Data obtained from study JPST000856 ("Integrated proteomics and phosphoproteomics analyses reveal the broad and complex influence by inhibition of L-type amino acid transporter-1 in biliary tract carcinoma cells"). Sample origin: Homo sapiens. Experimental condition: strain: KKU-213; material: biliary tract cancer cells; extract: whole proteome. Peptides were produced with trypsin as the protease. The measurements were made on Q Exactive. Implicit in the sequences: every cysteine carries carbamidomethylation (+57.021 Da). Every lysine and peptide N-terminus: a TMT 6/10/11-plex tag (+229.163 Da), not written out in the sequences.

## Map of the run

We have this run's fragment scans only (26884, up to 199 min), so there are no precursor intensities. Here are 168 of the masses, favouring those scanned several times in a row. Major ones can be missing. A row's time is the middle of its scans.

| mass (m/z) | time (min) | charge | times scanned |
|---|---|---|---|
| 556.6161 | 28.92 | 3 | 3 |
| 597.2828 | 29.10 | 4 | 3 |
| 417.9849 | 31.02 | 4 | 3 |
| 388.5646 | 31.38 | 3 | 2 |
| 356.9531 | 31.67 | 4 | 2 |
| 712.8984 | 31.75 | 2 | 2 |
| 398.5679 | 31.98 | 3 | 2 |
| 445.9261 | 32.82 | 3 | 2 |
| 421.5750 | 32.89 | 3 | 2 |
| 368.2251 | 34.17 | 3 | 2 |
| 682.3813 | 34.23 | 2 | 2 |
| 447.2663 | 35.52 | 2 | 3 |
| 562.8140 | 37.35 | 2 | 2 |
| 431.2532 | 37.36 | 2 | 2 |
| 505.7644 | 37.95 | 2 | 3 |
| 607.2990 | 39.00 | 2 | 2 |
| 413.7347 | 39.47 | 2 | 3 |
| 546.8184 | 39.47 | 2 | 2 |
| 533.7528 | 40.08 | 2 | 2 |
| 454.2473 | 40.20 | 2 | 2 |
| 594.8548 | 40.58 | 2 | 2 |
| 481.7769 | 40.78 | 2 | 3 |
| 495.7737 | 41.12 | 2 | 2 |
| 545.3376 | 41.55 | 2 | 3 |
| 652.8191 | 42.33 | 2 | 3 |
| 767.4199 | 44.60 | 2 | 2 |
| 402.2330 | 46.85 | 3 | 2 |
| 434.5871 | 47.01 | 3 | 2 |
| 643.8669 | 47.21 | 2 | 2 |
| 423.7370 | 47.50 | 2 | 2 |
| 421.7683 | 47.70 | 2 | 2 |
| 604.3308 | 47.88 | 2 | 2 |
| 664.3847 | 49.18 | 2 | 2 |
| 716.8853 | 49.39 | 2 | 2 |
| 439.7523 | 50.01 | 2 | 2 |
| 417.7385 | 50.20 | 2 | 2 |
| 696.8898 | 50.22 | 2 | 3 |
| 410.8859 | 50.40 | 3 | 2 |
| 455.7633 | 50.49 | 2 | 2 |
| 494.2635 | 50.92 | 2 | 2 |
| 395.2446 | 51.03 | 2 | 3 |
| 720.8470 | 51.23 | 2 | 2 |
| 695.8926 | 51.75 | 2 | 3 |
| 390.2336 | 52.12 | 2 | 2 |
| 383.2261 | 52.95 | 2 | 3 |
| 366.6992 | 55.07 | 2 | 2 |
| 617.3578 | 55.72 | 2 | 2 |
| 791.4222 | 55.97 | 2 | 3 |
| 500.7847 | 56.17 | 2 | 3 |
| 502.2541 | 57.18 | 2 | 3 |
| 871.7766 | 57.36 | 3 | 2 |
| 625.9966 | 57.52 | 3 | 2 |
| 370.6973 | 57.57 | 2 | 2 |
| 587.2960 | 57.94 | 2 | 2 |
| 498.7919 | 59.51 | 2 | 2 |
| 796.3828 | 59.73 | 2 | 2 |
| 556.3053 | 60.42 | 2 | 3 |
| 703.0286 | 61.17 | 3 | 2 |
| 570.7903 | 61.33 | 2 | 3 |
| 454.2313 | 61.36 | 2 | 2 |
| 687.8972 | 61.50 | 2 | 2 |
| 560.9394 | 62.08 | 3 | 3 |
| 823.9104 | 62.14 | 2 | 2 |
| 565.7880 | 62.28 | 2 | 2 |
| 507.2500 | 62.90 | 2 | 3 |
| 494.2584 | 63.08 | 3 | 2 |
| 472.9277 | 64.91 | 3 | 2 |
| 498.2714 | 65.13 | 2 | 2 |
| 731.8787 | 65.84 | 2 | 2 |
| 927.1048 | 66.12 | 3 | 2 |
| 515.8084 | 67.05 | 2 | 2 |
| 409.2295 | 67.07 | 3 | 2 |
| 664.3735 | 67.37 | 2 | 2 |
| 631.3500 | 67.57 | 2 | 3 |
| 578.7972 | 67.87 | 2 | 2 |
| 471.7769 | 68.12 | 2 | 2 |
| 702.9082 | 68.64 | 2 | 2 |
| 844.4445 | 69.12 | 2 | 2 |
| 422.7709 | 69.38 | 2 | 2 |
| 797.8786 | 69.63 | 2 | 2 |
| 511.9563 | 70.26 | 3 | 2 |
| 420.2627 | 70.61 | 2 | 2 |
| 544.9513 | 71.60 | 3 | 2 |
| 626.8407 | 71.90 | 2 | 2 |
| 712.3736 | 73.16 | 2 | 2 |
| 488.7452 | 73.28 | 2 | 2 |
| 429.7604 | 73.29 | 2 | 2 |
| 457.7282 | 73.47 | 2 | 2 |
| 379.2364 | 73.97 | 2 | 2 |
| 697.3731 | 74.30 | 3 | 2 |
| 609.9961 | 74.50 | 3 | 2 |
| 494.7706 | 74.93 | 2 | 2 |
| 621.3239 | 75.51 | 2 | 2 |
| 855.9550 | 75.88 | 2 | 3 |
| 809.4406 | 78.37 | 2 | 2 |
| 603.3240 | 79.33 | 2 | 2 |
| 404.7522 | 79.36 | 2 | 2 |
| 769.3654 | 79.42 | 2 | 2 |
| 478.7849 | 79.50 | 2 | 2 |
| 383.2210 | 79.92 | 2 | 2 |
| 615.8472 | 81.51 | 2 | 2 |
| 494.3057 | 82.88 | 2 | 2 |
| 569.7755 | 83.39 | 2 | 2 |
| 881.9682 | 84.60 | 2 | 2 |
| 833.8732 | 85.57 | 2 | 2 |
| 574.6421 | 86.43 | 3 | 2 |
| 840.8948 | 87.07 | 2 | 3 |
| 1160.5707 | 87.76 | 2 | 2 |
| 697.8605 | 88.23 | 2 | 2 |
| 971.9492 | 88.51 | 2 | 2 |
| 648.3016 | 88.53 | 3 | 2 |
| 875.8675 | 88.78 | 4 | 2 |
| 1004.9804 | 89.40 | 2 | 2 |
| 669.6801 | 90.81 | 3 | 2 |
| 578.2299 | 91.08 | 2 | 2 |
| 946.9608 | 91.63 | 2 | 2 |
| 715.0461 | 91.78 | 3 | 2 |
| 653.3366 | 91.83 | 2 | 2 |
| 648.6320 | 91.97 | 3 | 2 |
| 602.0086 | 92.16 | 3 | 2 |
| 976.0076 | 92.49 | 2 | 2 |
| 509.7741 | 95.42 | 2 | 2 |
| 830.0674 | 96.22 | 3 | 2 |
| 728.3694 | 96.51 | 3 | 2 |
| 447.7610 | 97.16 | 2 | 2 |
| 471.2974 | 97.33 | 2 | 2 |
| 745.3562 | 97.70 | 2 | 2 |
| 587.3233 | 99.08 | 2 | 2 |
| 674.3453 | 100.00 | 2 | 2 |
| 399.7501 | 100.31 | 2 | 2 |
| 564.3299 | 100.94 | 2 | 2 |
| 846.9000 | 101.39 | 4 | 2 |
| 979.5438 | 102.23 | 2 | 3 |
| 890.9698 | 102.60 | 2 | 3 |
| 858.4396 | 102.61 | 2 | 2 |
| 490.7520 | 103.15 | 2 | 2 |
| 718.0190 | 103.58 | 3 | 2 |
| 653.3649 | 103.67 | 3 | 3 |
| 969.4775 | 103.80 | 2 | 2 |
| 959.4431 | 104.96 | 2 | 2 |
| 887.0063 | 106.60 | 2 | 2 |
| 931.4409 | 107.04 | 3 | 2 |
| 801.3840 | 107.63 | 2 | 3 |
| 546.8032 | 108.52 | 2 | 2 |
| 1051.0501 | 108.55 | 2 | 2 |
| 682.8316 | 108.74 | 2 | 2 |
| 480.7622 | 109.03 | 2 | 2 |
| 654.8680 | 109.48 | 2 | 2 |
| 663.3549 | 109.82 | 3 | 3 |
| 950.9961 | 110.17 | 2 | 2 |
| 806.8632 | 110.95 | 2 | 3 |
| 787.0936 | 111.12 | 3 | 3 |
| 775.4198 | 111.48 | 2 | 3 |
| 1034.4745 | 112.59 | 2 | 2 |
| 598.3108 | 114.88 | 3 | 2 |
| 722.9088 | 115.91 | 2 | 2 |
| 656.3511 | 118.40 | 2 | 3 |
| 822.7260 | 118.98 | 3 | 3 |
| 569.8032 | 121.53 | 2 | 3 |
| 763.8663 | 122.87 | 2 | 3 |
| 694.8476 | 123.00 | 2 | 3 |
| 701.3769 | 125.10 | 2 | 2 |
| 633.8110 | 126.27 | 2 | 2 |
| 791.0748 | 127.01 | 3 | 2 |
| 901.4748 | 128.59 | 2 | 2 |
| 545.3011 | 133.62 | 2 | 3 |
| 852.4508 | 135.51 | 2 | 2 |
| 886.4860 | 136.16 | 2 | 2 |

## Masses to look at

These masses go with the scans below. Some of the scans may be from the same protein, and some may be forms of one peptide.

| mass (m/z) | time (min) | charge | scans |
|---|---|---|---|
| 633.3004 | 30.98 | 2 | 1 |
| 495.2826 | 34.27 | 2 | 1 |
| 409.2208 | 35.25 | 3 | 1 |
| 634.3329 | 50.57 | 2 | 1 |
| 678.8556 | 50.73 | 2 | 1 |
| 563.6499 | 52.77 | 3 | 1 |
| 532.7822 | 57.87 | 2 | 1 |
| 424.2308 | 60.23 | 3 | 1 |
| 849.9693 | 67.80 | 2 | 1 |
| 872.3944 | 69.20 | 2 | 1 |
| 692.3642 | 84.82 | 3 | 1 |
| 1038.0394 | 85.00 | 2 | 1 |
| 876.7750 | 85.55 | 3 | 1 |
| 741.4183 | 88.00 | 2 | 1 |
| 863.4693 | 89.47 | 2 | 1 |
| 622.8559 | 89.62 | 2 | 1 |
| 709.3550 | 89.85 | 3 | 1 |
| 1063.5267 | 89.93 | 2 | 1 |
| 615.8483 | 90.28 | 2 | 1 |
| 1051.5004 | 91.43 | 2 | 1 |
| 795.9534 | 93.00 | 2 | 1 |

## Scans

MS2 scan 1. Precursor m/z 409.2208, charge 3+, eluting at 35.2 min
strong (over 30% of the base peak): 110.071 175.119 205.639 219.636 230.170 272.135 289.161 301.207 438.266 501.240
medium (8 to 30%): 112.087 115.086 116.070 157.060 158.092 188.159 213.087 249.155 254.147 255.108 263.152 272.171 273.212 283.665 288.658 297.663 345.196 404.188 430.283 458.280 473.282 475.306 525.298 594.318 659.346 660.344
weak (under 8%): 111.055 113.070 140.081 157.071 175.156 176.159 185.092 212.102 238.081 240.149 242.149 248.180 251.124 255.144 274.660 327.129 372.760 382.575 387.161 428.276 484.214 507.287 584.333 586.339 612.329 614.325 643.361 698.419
Top candidate: AHSSLPDNR
Certainty: high
From: Protein virilizer homolog (VIRMA, Q69YN4)
Fragment matches: immonium H (110.071); immonium R-NH3 (112.087); y1-NH3 (158.092); y1 (175.119); int(PD-CO) (185.092); int(PD) (213.087); b2^2 (219.636); tag ion (230.170); y4^2 (251.124); b3-H2O^2 (254.147); b3^2 (263.152); y2-NH3 (272.135); a1 (273.212); y2 (289.161); b4-H2O^2 (297.663); b1 (301.207); int(PDN) (327.129); y3-NH3 (387.161); y3 (404.188); b2 (438.266); y4-NH3 (484.214); y4 (501.240); b3-H2O (507.287); b3 (525.298); a4 (584.333); b4-H2O (594.318); b4 (612.329); y5 (614.325)

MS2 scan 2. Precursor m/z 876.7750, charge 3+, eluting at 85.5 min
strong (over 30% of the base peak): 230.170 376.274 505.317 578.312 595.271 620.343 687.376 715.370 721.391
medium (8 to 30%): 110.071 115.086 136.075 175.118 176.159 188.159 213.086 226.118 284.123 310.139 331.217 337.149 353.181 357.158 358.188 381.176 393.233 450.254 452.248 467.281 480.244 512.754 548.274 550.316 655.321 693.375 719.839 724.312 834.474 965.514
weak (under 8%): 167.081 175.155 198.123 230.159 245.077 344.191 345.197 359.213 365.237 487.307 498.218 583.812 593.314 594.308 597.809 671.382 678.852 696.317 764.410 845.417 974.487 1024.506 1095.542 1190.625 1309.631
Top candidate: YGQHPPDAVDEPQMLTN[+0.9840]EK
Certainty: high
From: DNA (cytosine-5)-methyltransferase 1 (DNMT1, P26358)
Fragment matches: immonium H (110.071); immonium Y (136.075); int(PQ-CO) (198.123); int(PD) (213.086); int(PQ) (226.118); tag ion (230.170); int(DE) (245.077); int(PDA) (284.123); int(PPD) (310.139); int(PQM) (357.158); b4^2 (358.188); a1 (365.237); y1 (376.274); int(PPDA) (381.176); b1 (393.233); b2 (450.254); int(PPDAV) (480.244); y2-H2O (487.307); int(PDAVD) (498.218); y2 (505.317); b7^2 (512.754); b8^2 (548.274); a3 (550.316); b3 (578.312); int(PPDAVD) (595.271); b9^2 (597.809); y3 (620.343); b10^2 (655.321); a4 (687.376); b4 (715.370); b11^2 (719.839); y4 (721.391); y5 (834.474); y6 (965.514); b7 (1024.506); b8 (1095.542); y8 (1190.625); b10 (1309.631)

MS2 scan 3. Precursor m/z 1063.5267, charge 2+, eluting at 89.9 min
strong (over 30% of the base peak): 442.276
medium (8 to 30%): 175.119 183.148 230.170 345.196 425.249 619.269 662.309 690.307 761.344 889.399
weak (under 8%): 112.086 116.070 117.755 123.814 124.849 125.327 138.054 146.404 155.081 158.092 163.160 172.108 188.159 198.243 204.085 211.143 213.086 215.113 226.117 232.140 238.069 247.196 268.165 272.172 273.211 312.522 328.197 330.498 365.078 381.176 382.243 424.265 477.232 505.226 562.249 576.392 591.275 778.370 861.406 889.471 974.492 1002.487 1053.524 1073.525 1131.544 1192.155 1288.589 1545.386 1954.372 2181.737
Top candidate: DCGGAAQLAGPAAEADPLGR
Certainty: high
From: E3 ubiquitin-protein ligase RNF114 (RNF114, Q9Y508)
Fragment matches: immonium R-NH3 (112.086); int(GP) (155.081); y1-NH3 (158.092); y1 (175.119); int(PL-CO) (183.148); int(PL) (211.143); int(DP) (213.086); y2-NH3 (215.113); int(AGP) (226.117); tag ion (230.170); y2 (232.140); int(PLG) (268.165); y3-NH3 (328.197); b1 (345.196); y4-H2O (424.265); y4-NH3 (425.249); y4 (442.276); a2 (477.232); b2 (505.226); b3 (562.249); a4 (591.275); b4 (619.269); a5 (662.309); b5 (690.307); b6 (761.344); a7 (861.406); b7 (889.399); a8 (974.492); b8 (1002.487); y11 (1053.524); b9 (1073.525)

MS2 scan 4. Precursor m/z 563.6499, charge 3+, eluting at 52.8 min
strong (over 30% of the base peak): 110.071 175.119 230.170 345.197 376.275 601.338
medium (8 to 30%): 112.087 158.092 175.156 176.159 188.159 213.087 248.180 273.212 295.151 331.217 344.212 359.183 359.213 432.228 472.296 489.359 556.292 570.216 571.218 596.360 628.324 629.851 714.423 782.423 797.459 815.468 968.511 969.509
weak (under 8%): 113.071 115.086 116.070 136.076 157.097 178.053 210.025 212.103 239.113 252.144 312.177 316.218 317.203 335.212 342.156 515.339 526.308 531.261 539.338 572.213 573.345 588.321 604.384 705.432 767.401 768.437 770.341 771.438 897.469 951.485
Top candidate: SNGRPNETDIK
Certainty: fairly high
From: DNA (cytosine-5)-methyltransferase 1 (DNMT1, P26358)
Fragment matches: immonium R-NH3 (112.087); tag ion (230.170); b1 (317.203); y4-H2O^2 (344.212); y1 (376.275); y2 (489.359); y8^2 (601.338); y3 (604.384); y9^2 (629.851); y4 (705.432)

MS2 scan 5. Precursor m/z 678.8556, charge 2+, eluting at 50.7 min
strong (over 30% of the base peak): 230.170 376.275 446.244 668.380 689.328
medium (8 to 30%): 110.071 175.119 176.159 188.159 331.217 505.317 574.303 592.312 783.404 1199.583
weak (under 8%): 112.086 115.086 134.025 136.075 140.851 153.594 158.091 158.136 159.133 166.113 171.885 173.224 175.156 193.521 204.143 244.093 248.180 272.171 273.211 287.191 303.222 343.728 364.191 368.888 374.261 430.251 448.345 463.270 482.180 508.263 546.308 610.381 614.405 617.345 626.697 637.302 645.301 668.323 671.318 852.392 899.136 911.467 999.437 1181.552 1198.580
Top candidate: TDQN[+0.9840]YEK
Certainty: high
From: Leucine--tRNA ligase, cytoplasmic (LARS1, Q9P2J5)
Fragment matches: immonium Y (136.075); tag ion (230.170); int(DQ) (244.093); a1 (303.222); b1 (331.217); y1 (376.275); b2 (446.244); y2 (505.317); a3 (546.308); b3 (574.303); y3 (668.380); b4-H2O (671.318); b4 (689.328); y4 (783.404); b5 (852.392); y5 (911.467)

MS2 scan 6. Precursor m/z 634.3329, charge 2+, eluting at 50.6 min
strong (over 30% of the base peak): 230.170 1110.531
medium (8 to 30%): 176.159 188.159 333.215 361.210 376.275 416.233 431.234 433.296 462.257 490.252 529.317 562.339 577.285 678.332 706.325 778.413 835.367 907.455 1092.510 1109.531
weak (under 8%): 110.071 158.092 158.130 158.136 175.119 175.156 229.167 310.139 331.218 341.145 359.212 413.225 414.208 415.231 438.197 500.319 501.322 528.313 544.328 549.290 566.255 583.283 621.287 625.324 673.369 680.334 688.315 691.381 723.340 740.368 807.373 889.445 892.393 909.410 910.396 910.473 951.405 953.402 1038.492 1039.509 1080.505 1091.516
Top candidate: MESEEGK
Certainty: high
From: Protein PML (PML, P29590)
Fragment matches: tag ion (230.170); a1 (333.215); b1 (361.210); y1 (376.275); y2 (433.296); a2 (462.257); b2 (490.252); y3-H2O (544.328); a3 (549.290); y3 (562.339); b3 (577.285); p-H2O^2 (625.324); y4-H2O (673.369); a4 (678.332); b4-H2O (688.315); y4 (691.381); b4 (706.325); y5 (778.413); a5 (807.373); b5 (835.367); y6-H2O (889.445); b6 (892.393); y6 (907.455)
Probably mixed in: EGIPPDQQR (2+), giving y1 (175.119); b2 (416.233); y3 (431.234); b3 (529.317); y6 (740.368); y8 (910.473)

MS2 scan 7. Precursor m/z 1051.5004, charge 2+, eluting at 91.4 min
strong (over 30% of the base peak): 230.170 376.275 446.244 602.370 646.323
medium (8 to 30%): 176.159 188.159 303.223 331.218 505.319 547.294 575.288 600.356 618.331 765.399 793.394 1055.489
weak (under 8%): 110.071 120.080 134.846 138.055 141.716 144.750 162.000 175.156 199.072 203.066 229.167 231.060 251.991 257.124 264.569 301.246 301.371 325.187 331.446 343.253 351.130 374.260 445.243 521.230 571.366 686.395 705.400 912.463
Top candidate: TDEAFFDSENDPEK
Certainty: high
From: HEAT repeat-containing protein 1 (HEATR1, Q9H583)
Fragment matches: immonium F (120.080); int(DS) (203.066); tag ion (230.170); a1 (303.223); b1 (331.218); y1 (376.275); b2 (446.244); y2 (505.319); a3 (547.294); b3 (575.288); y3 (602.370); a4 (618.331); b4 (646.323); a5 (765.399); b5 (793.394); b7 (1055.489)

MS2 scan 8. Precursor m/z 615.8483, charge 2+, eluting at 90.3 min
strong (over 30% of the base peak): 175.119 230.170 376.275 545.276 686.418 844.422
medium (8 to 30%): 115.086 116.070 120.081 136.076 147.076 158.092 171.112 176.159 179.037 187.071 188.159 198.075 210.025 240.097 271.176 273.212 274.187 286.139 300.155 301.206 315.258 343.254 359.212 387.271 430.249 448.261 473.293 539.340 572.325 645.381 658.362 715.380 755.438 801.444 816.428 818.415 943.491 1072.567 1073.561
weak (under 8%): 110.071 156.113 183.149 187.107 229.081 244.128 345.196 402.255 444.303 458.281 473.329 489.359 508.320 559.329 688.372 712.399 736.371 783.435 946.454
Top candidate: AEN[+0.9840]LGEVLR
Certainty: high
From: Transmembrane 9 superfamily member 4 (TM9SF4, Q92544)
Fragment matches: y1-NH3 (158.092); int(LG) (171.112); y1 (175.119); int(GE) (187.071); tag ion (230.170); y2-NH3 (271.176); a1 (273.212); int(N[+0.9840]LG) (286.139); int(LGE) (300.155); b1 (301.206); y3 (387.271); a2 (402.255); b2 (430.249); b3 (545.276); b4 (658.362); y6 (686.418); b5 (715.380); y7-H2O (783.435); y7 (801.444); a6 (816.428); b6 (844.422); b7 (943.491)

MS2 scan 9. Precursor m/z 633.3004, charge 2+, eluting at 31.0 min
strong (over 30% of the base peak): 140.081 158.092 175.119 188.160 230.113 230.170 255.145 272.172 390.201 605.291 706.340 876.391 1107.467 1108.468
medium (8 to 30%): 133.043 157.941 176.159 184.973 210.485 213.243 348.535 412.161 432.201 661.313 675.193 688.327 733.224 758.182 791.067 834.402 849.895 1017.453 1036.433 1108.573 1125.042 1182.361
Top candidate: CSQTQCPR
Certainty: high
From: Protein PML (PML, P29590)
Fragment matches: immonium C(cam) (133.043); y1-NH3 (158.092); y1 (175.119); tag ion (230.170); y2-NH3 (255.145); y2 (272.172); b1 (390.201); y3 (432.201); b3 (605.291); y5 (661.313); b4-H2O (688.327); b4 (706.340); b5 (834.402); y7 (876.391)

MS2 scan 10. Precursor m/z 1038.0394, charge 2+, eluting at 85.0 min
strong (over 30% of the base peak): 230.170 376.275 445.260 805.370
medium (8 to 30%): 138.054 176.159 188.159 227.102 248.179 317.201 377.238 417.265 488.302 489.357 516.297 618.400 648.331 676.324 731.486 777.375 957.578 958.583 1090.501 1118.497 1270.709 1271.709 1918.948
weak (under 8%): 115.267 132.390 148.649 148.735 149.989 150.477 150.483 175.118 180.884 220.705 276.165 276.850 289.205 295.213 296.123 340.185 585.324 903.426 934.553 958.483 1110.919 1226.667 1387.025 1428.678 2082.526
Top candidate: SQACEPSEPEIEIK
Certainty: high
From: DNA (cytosine-5)-methyltransferase 1 (DNMT1, P26358)
Fragment matches: int(EP) (227.102); tag ion (230.170); a1 (289.205); b1 (317.201); int(PEI) (340.185); y1 (376.275); a2 (417.265); b2 (445.260); a3 (488.302); y2 (489.357); b3 (516.297); y3 (618.400); a4 (648.331); b4 (676.324); y4 (731.486); a5 (777.375); b5 (805.370); y6 (957.578); y6 isotope (958.583); a8 (1090.501); b8 (1118.497); y9 (1270.709); y9 isotope (1271.709)

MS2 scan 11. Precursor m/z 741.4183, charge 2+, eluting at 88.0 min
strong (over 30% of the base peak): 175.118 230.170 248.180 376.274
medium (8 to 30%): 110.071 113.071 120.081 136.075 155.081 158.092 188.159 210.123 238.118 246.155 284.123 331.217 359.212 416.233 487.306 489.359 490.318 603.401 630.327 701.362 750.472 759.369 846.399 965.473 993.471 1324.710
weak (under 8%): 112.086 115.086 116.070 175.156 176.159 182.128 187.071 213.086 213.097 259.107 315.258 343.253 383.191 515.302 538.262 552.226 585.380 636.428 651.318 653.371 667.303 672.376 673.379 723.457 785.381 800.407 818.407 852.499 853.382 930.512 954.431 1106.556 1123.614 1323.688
Top candidate: EGVDESFIK
Certainty: high
From: HEAT repeat-containing protein 1 (HEATR1, Q9H583)
Fragment matches: immonium F (120.081); tag ion (230.170); a1 (331.217); b1 (359.212); y1 (376.274); b2 (416.233); a3 (487.306); y2 (489.359); b3 (515.302); b4 (630.327); y3 (636.428); y4 (723.457); b5 (759.369); a6 (818.407); b6 (846.399); y5 (852.499); a7 (965.473); b7 (993.471); b8 (1106.556); y8 (1123.614)

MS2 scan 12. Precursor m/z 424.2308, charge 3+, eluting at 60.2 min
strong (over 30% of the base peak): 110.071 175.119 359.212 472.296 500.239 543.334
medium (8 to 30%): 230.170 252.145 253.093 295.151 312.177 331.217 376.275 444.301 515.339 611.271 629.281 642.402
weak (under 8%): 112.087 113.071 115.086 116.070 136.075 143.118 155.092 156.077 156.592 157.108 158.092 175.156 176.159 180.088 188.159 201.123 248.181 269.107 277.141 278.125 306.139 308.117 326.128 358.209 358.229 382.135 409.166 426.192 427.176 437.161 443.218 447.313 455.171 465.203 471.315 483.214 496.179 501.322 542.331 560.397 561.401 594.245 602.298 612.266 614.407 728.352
Top candidate: ELAVEGMHR
Certainty: high
From: Leucine--tRNA ligase, cytoplasmic (LARS1, Q9P2J5)
Fragment matches: immonium H (110.071); immonium R-NH3 (112.087); y2^2 (156.592); y1-H2O (157.108); y1-NH3 (158.092); y1 (175.119); tag ion (230.170); int(MH) (269.107); y2-NH3 (295.151); y5-H2O^2 (306.139); y2 (312.177); int(GMH) (326.128); a1 (331.217); b1 (359.212); y3-NH3 (426.192); y3 (443.218); a2 (444.301); int(EGMH) (455.171); b2 (472.296); y4-NH3 (483.214); y4 (500.239); a3 (515.339); b3 (543.334); y5-H2O (611.271); a4 (614.407); y5 (629.281); b4 (642.402); y6 (728.352)

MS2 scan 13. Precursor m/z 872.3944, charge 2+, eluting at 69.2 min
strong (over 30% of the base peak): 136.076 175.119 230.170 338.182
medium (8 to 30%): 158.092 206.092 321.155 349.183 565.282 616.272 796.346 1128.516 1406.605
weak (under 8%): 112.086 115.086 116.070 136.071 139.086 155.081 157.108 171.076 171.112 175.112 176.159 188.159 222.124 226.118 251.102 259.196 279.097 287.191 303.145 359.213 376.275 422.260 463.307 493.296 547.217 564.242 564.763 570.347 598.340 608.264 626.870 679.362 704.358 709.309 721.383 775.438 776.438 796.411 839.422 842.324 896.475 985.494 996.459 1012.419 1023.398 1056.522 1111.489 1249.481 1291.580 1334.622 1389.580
Top candidate: GYDRYEDYDYR
Certainty: high
From: Transformer-2 protein homolog alpha (TRA2A, Q13595)
Fragment matches: immonium R-NH3 (112.086); immonium Y (136.076); y1-H2O (157.108); y1-NH3 (158.092); y1 (175.119); tag ion (230.170); int(YD-CO) (251.102); a1 (259.196); int(YD) (279.097); b1 (287.191); y2-NH3 (321.155); y2 (338.182); a2 (422.260); int(DRYE) (564.242); b7^2 (564.763); b3 (565.282); y4 (616.272); b4-NH3 (704.358); b4 (721.383); y6-H2O (842.324); b6-NH3 (996.459); y7 (1023.398); b7-NH3 (1111.489); b7 (1128.516); b8 (1291.580); b9-NH3 (1389.580); b9 (1406.605)

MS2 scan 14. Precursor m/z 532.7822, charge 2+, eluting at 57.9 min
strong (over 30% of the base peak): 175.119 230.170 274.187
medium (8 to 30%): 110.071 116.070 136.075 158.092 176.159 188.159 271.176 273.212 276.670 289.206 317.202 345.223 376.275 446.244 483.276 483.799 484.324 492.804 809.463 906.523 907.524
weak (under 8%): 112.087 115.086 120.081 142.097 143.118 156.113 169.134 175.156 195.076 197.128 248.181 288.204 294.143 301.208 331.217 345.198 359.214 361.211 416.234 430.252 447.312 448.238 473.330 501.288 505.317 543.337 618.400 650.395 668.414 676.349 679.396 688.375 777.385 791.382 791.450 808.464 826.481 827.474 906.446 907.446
Top candidate: none found

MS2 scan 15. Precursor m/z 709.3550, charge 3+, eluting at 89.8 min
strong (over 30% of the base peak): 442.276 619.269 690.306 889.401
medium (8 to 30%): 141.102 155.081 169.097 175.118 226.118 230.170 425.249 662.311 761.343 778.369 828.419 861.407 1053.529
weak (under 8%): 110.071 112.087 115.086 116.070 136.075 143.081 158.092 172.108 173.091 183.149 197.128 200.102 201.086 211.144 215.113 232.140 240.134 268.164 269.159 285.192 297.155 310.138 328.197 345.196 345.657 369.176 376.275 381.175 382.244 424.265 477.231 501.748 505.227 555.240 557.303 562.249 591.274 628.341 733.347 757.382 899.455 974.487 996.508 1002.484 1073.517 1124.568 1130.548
The same neutral mass as scan 3, in a different charge state and at about the same time. The peaks in common include that scan's b6, b7, b8, b9, y1, y2, y4 and y11.
Top candidate: DCGGAAQLAGPAAEADPLGR
Certainty: high
From: E3 ubiquitin-protein ligase RNF114 (RNF114, Q9Y508)
Fragment matches: immonium R-NH3 (112.087); int(AA-CO) (115.086); int(PA-CO) (141.102); int(AA) (143.081); int(GP) (155.081); y1-NH3 (158.092); int(PA) (169.097); int(AQ-CO) (172.108); int(AE-CO) (173.091); y1 (175.118); int(PL-CO) (183.149); int(AQ) (200.102); int(AE) (201.086); int(PL) (211.144); y2-NH3 (215.113); int(AGP) (226.118); tag ion (230.170); y2 (232.140); int(PAA) (240.134); int(PLG) (268.164); int(AGPA) (297.155); y3-NH3 (328.197); b1 (345.196); int(PAAE) (369.176); y4-H2O (424.265); y4-NH3 (425.249); y4 (442.276); a2 (477.231); b2 (505.227); int(PAAEAD) (555.240); y5 (557.303); b3 (562.249); a4 (591.274); b4 (619.269); y6 (628.341); a5 (662.311); b5 (690.306); a6 (733.347); y7 (757.382); b6 (761.343); y8 (828.419); a7 (861.407); b7 (889.401); y9 (899.455); a8 (974.487); y10 (996.508); b8 (1002.484); y11 (1053.529); b9 (1073.517); y12 (1124.568); b10 (1130.548)

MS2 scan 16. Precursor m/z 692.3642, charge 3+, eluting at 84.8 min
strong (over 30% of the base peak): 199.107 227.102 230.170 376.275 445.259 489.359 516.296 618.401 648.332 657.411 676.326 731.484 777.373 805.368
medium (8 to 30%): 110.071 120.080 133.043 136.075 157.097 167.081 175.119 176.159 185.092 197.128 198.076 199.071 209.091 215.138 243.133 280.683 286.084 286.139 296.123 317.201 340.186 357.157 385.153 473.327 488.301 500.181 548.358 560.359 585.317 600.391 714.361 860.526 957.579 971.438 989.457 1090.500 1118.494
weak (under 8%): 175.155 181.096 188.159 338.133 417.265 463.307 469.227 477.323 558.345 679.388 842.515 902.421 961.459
Same neutral mass as scan 10, at another charge and at about the same time. Shared peaks include scan 10's b4, b5, b8, y1, y2, y3, y4 and y6.
Top candidate: SQACEPSEPEIEIK
Certainty: high
From: DNA (cytosine-5)-methyltransferase 1 (DNMT1, P26358)
Fragment matches: immonium C(cam) (133.043); int(PS-CO) (157.097); int(PS-H2O) (167.081); int(PS) (185.092); int(EP-CO) (199.107); int(EP-H2O) (209.091); int(EI-CO) (215.138); int(EP) (227.102); tag ion (230.170); int(EI) (243.133); b1 (317.201); int(PEI) (340.186); y1 (376.275); a2 (417.265); b2 (445.259); int(EPEI) (469.227); a3 (488.301); y2 (489.359); b3 (516.296); y3-H2O (600.391); y3 (618.401); a4 (648.332); b4 (676.326); y4 (731.484); a5 (777.373); b5 (805.368); y5-H2O (842.515); y5 (860.526); b6 (902.421); y6 (957.579); a7 (961.459); b7-H2O (971.438); b7 (989.457); a8 (1090.500); b8 (1118.494)

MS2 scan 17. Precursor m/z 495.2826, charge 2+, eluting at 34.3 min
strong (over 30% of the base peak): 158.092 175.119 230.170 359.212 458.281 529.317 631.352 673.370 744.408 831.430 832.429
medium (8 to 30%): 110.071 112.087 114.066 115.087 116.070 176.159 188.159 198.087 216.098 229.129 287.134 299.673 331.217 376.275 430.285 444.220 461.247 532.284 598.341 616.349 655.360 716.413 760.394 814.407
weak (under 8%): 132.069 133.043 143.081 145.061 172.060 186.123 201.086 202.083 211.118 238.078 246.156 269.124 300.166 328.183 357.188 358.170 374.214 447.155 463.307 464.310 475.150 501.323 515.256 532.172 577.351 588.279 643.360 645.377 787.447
Top candidate: EVASGAAR
Certainty: high
From: C-terminal-binding protein 2 (CTBP2, P56545) (or a close relative)
Fragment matches: immonium R-NH3 (112.087); int(AA-CO) (115.087); int(AA) (143.081); int(SG) (145.061); y1-NH3 (158.092); y1 (175.119); int(ASG-H2O) (198.087); int(ASG) (216.098); y2-NH3 (229.129); tag ion (230.170); y2 (246.156); int(ASGA) (287.134); y3-NH3 (300.166); a1 (331.217); y4-NH3 (357.188); b1 (359.212); y4 (374.214); a2 (430.285); y5-NH3 (444.220); b2 (458.281); y5 (461.247); a3 (501.323); y6-NH3 (515.256); b3 (529.317); y6 (532.284); b4-H2O (598.341); b4 (616.349); y7 (631.352); a5 (645.377); b5-H2O (655.360); b5 (673.370); a6 (716.413); b6 (744.408)

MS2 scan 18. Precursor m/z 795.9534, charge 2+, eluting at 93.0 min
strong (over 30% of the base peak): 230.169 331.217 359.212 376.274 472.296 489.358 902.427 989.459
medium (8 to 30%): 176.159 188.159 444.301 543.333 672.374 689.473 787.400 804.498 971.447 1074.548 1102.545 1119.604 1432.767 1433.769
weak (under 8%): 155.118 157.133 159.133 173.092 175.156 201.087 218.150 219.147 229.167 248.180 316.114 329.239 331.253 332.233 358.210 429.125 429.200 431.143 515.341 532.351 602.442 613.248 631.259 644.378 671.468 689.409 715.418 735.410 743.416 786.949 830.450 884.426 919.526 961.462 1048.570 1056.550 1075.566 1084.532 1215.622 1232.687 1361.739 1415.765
Top candidate: ELAEDDSILK
Certainty: high
From: ATP synthase F(0) complex subunit e, mitochondrial (ATP5ME, P56385)
Fragment matches: int(AE-CO) (173.092); int(AE) (201.087); tag ion (230.169); int(AED) (316.114); a1 (331.217); b1 (359.212); y1 (376.274); int(LAED) (429.200); a2 (444.301); b2 (472.296); y2 (489.358); a3 (515.341); b3 (543.333); y3 (602.442); a4 (644.378); y4-H2O (671.468); b4 (672.374); y4 (689.473); p-H2O^2 (786.949); b5 (787.400); y5 (804.498); b6 (902.427); y6 (919.526); a7 (961.462); b7-H2O (971.447); b7 (989.459); y7 (1048.570); a8 (1074.548); b8-H2O (1084.532); b8 (1102.545); y8 (1119.604); b9 (1215.622); y9 (1232.687)

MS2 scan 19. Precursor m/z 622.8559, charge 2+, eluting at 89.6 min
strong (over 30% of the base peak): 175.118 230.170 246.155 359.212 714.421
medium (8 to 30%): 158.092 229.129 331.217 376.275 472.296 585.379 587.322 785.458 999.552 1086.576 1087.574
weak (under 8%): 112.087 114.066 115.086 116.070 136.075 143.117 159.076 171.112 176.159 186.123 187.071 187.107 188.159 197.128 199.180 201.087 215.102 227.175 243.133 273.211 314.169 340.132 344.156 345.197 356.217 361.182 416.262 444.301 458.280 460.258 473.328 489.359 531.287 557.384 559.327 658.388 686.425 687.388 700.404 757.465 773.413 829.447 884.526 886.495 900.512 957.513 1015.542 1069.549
Top candidate: ELLEAVDAR
Certainty: high
From: Protein PML (PML, P29590)
Fragment matches: immonium R-NH3 (112.087); int(AV-CO) (143.117); y1-NH3 (158.092); int(DA-CO) (159.076); int(AV) (171.112); y1 (175.118); int(DA) (187.071); int(VD-CO) (187.107); int(LL-CO) (199.180); int(EA) (201.087); int(VD) (215.102); int(LL) (227.175); y2-NH3 (229.129); tag ion (230.170); int(LE) (243.133); y2 (246.155); int(LEA) (314.169); a1 (331.217); y3-NH3 (344.156); int(LLE) (356.217); b1 (359.212); y3 (361.182); a2 (444.301); b2 (472.296); y5 (531.287); a3 (557.384); b3 (585.379); a4 (686.425); b4 (714.421); a5 (757.465); y7 (773.413); b5 (785.458); b6 (884.526); y8 (886.495); b7 (999.552)

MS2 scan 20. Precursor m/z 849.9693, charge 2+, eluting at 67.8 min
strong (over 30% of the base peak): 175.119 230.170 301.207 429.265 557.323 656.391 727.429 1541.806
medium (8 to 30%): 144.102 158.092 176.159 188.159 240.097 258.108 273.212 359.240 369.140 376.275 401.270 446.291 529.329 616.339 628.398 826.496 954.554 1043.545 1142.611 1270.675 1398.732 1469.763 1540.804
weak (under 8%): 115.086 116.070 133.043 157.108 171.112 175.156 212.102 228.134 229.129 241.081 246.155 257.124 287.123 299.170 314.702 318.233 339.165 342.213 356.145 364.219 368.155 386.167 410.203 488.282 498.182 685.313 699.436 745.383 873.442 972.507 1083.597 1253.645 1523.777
Top candidate: AQQVAVQEQEIAR
Certainty: high
From: Flotillin-1 (FLOT1, O75955)
Fragment matches: y1-H2O (157.108); y1-NH3 (158.092); int(VA) (171.112); y1 (175.119); int(QV) (228.134); y2-NH3 (229.129); tag ion (230.170); int(QE-H2O) (240.097); y2 (246.155); int(QQ) (257.124); int(QE) (258.108); a1 (273.212); int(QVA) (299.170); b1 (301.207); y3-NH3 (342.213); y3 (359.240); int(QEQ-H2O) (368.155); int(QEQ) (386.167); a2 (401.270); b2 (429.265); y4 (488.282); a3 (529.329); b3 (557.323); y5 (616.339); a4 (628.398); b4 (656.391); a5 (699.436); b5 (727.429); y6 (745.383); b6 (826.496); y7 (873.442); b7 (954.554); y8 (972.507); y9 (1043.545); b8 (1083.597); y10 (1142.611); y11-NH3 (1253.645); y11 (1270.675); y12 (1398.732)

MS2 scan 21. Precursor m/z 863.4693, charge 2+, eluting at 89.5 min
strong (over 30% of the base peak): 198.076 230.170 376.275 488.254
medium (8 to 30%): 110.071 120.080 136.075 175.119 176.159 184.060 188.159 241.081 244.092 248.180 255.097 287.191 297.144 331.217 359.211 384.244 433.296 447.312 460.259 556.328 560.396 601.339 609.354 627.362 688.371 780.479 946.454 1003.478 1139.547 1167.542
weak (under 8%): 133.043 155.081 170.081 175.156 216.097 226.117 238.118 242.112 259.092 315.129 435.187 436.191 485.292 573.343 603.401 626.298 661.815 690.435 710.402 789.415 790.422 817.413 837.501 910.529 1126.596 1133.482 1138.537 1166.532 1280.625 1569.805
Top candidate: EELSEEGYLAK
Certainty: high
From: DNA (cytosine-5)-methyltransferase 1 (DNMT1, P26358)
Fragment matches: immonium Y (136.075); tag ion (230.170); a1 (331.217); b1 (359.211); y1 (376.275); y2 (447.312); a2 (460.259); b2 (488.254); y3 (560.396); a3 (573.343); b3 (601.339); b4 (688.371); y5 (780.479); a5 (789.415); b5 (817.413); b6 (946.454); b7 (1003.478); a8 (1138.537); b8 (1166.532)

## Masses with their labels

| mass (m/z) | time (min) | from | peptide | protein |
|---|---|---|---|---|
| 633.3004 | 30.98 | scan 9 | CSQTQCPR | PML |
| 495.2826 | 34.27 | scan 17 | EVASGAAR | CTBP2 (or a close relative) |
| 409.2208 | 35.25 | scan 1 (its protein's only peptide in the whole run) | AHSSLPDNR | VIRMA (rests on one peptide) |
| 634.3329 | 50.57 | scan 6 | MESEEGK | PML |
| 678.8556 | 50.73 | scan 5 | TDQN[+0.9840]YEK | LARS1 |
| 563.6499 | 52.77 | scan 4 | SNGRPNETDIK | DNMT1 |
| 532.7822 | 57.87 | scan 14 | not assigned | - |
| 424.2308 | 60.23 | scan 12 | ELAVEGMHR | LARS1 |
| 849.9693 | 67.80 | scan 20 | AQQVAVQEQEIAR | FLOT1 |
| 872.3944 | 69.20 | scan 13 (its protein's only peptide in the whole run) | GYDRYEDYDYR | TRA2A (rests on one peptide) |
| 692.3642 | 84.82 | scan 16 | SQACEPSEPEIEIK | DNMT1 |
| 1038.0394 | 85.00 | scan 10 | SQACEPSEPEIEIK | DNMT1 |
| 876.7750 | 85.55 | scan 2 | YGQHPPDAVDEPQMLTN[+0.9840]EK | DNMT1 |
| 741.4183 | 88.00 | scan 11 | EGVDESFIK | HEATR1 |
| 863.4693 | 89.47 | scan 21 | EELSEEGYLAK | DNMT1 |
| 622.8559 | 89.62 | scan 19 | ELLEAVDAR | PML |
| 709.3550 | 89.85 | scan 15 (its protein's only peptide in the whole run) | DCGGAAQLAGPAAEADPLGR | RNF114 (rests on one peptide) |
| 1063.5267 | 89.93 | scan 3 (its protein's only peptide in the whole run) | DCGGAAQLAGPAAEADPLGR | RNF114 (rests on one peptide) |
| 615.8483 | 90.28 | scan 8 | AEN[+0.9840]LGEVLR | TM9SF4 |
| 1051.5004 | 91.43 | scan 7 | TDEAFFDSENDPEK | HEATR1 |
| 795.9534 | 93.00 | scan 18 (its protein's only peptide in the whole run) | ELAEDDSILK | ATP5ME (rests on one peptide) |

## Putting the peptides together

- Scans 2, 4, 10, 16 and 21: 4 peptides of DNA (cytosine-5)-methyltransferase 1 (DNMT1, P26358). These scans cover residues 71-81, 367-385, 1005-1015 and 1122-1135 of its 1616 residues.
- Scans 5 and 12: 2 peptides of Leucine--tRNA ligase, cytoplasmic (LARS1, Q9P2J5). These scans cover residues 808-814 and 837-845 of its 1176 residues.
- Scans 6, 9 and 19: 3 peptides of Protein PML (PML, P29590). These scans cover residues 296-304, 479-486 and 491-497 of its 882 residues.
- Scans 7 and 11: 2 peptides of HEAT repeat-containing protein 1 (HEATR1, Q9H583). These scans cover residues 511-519 and 1974-1987 of its 2144 residues.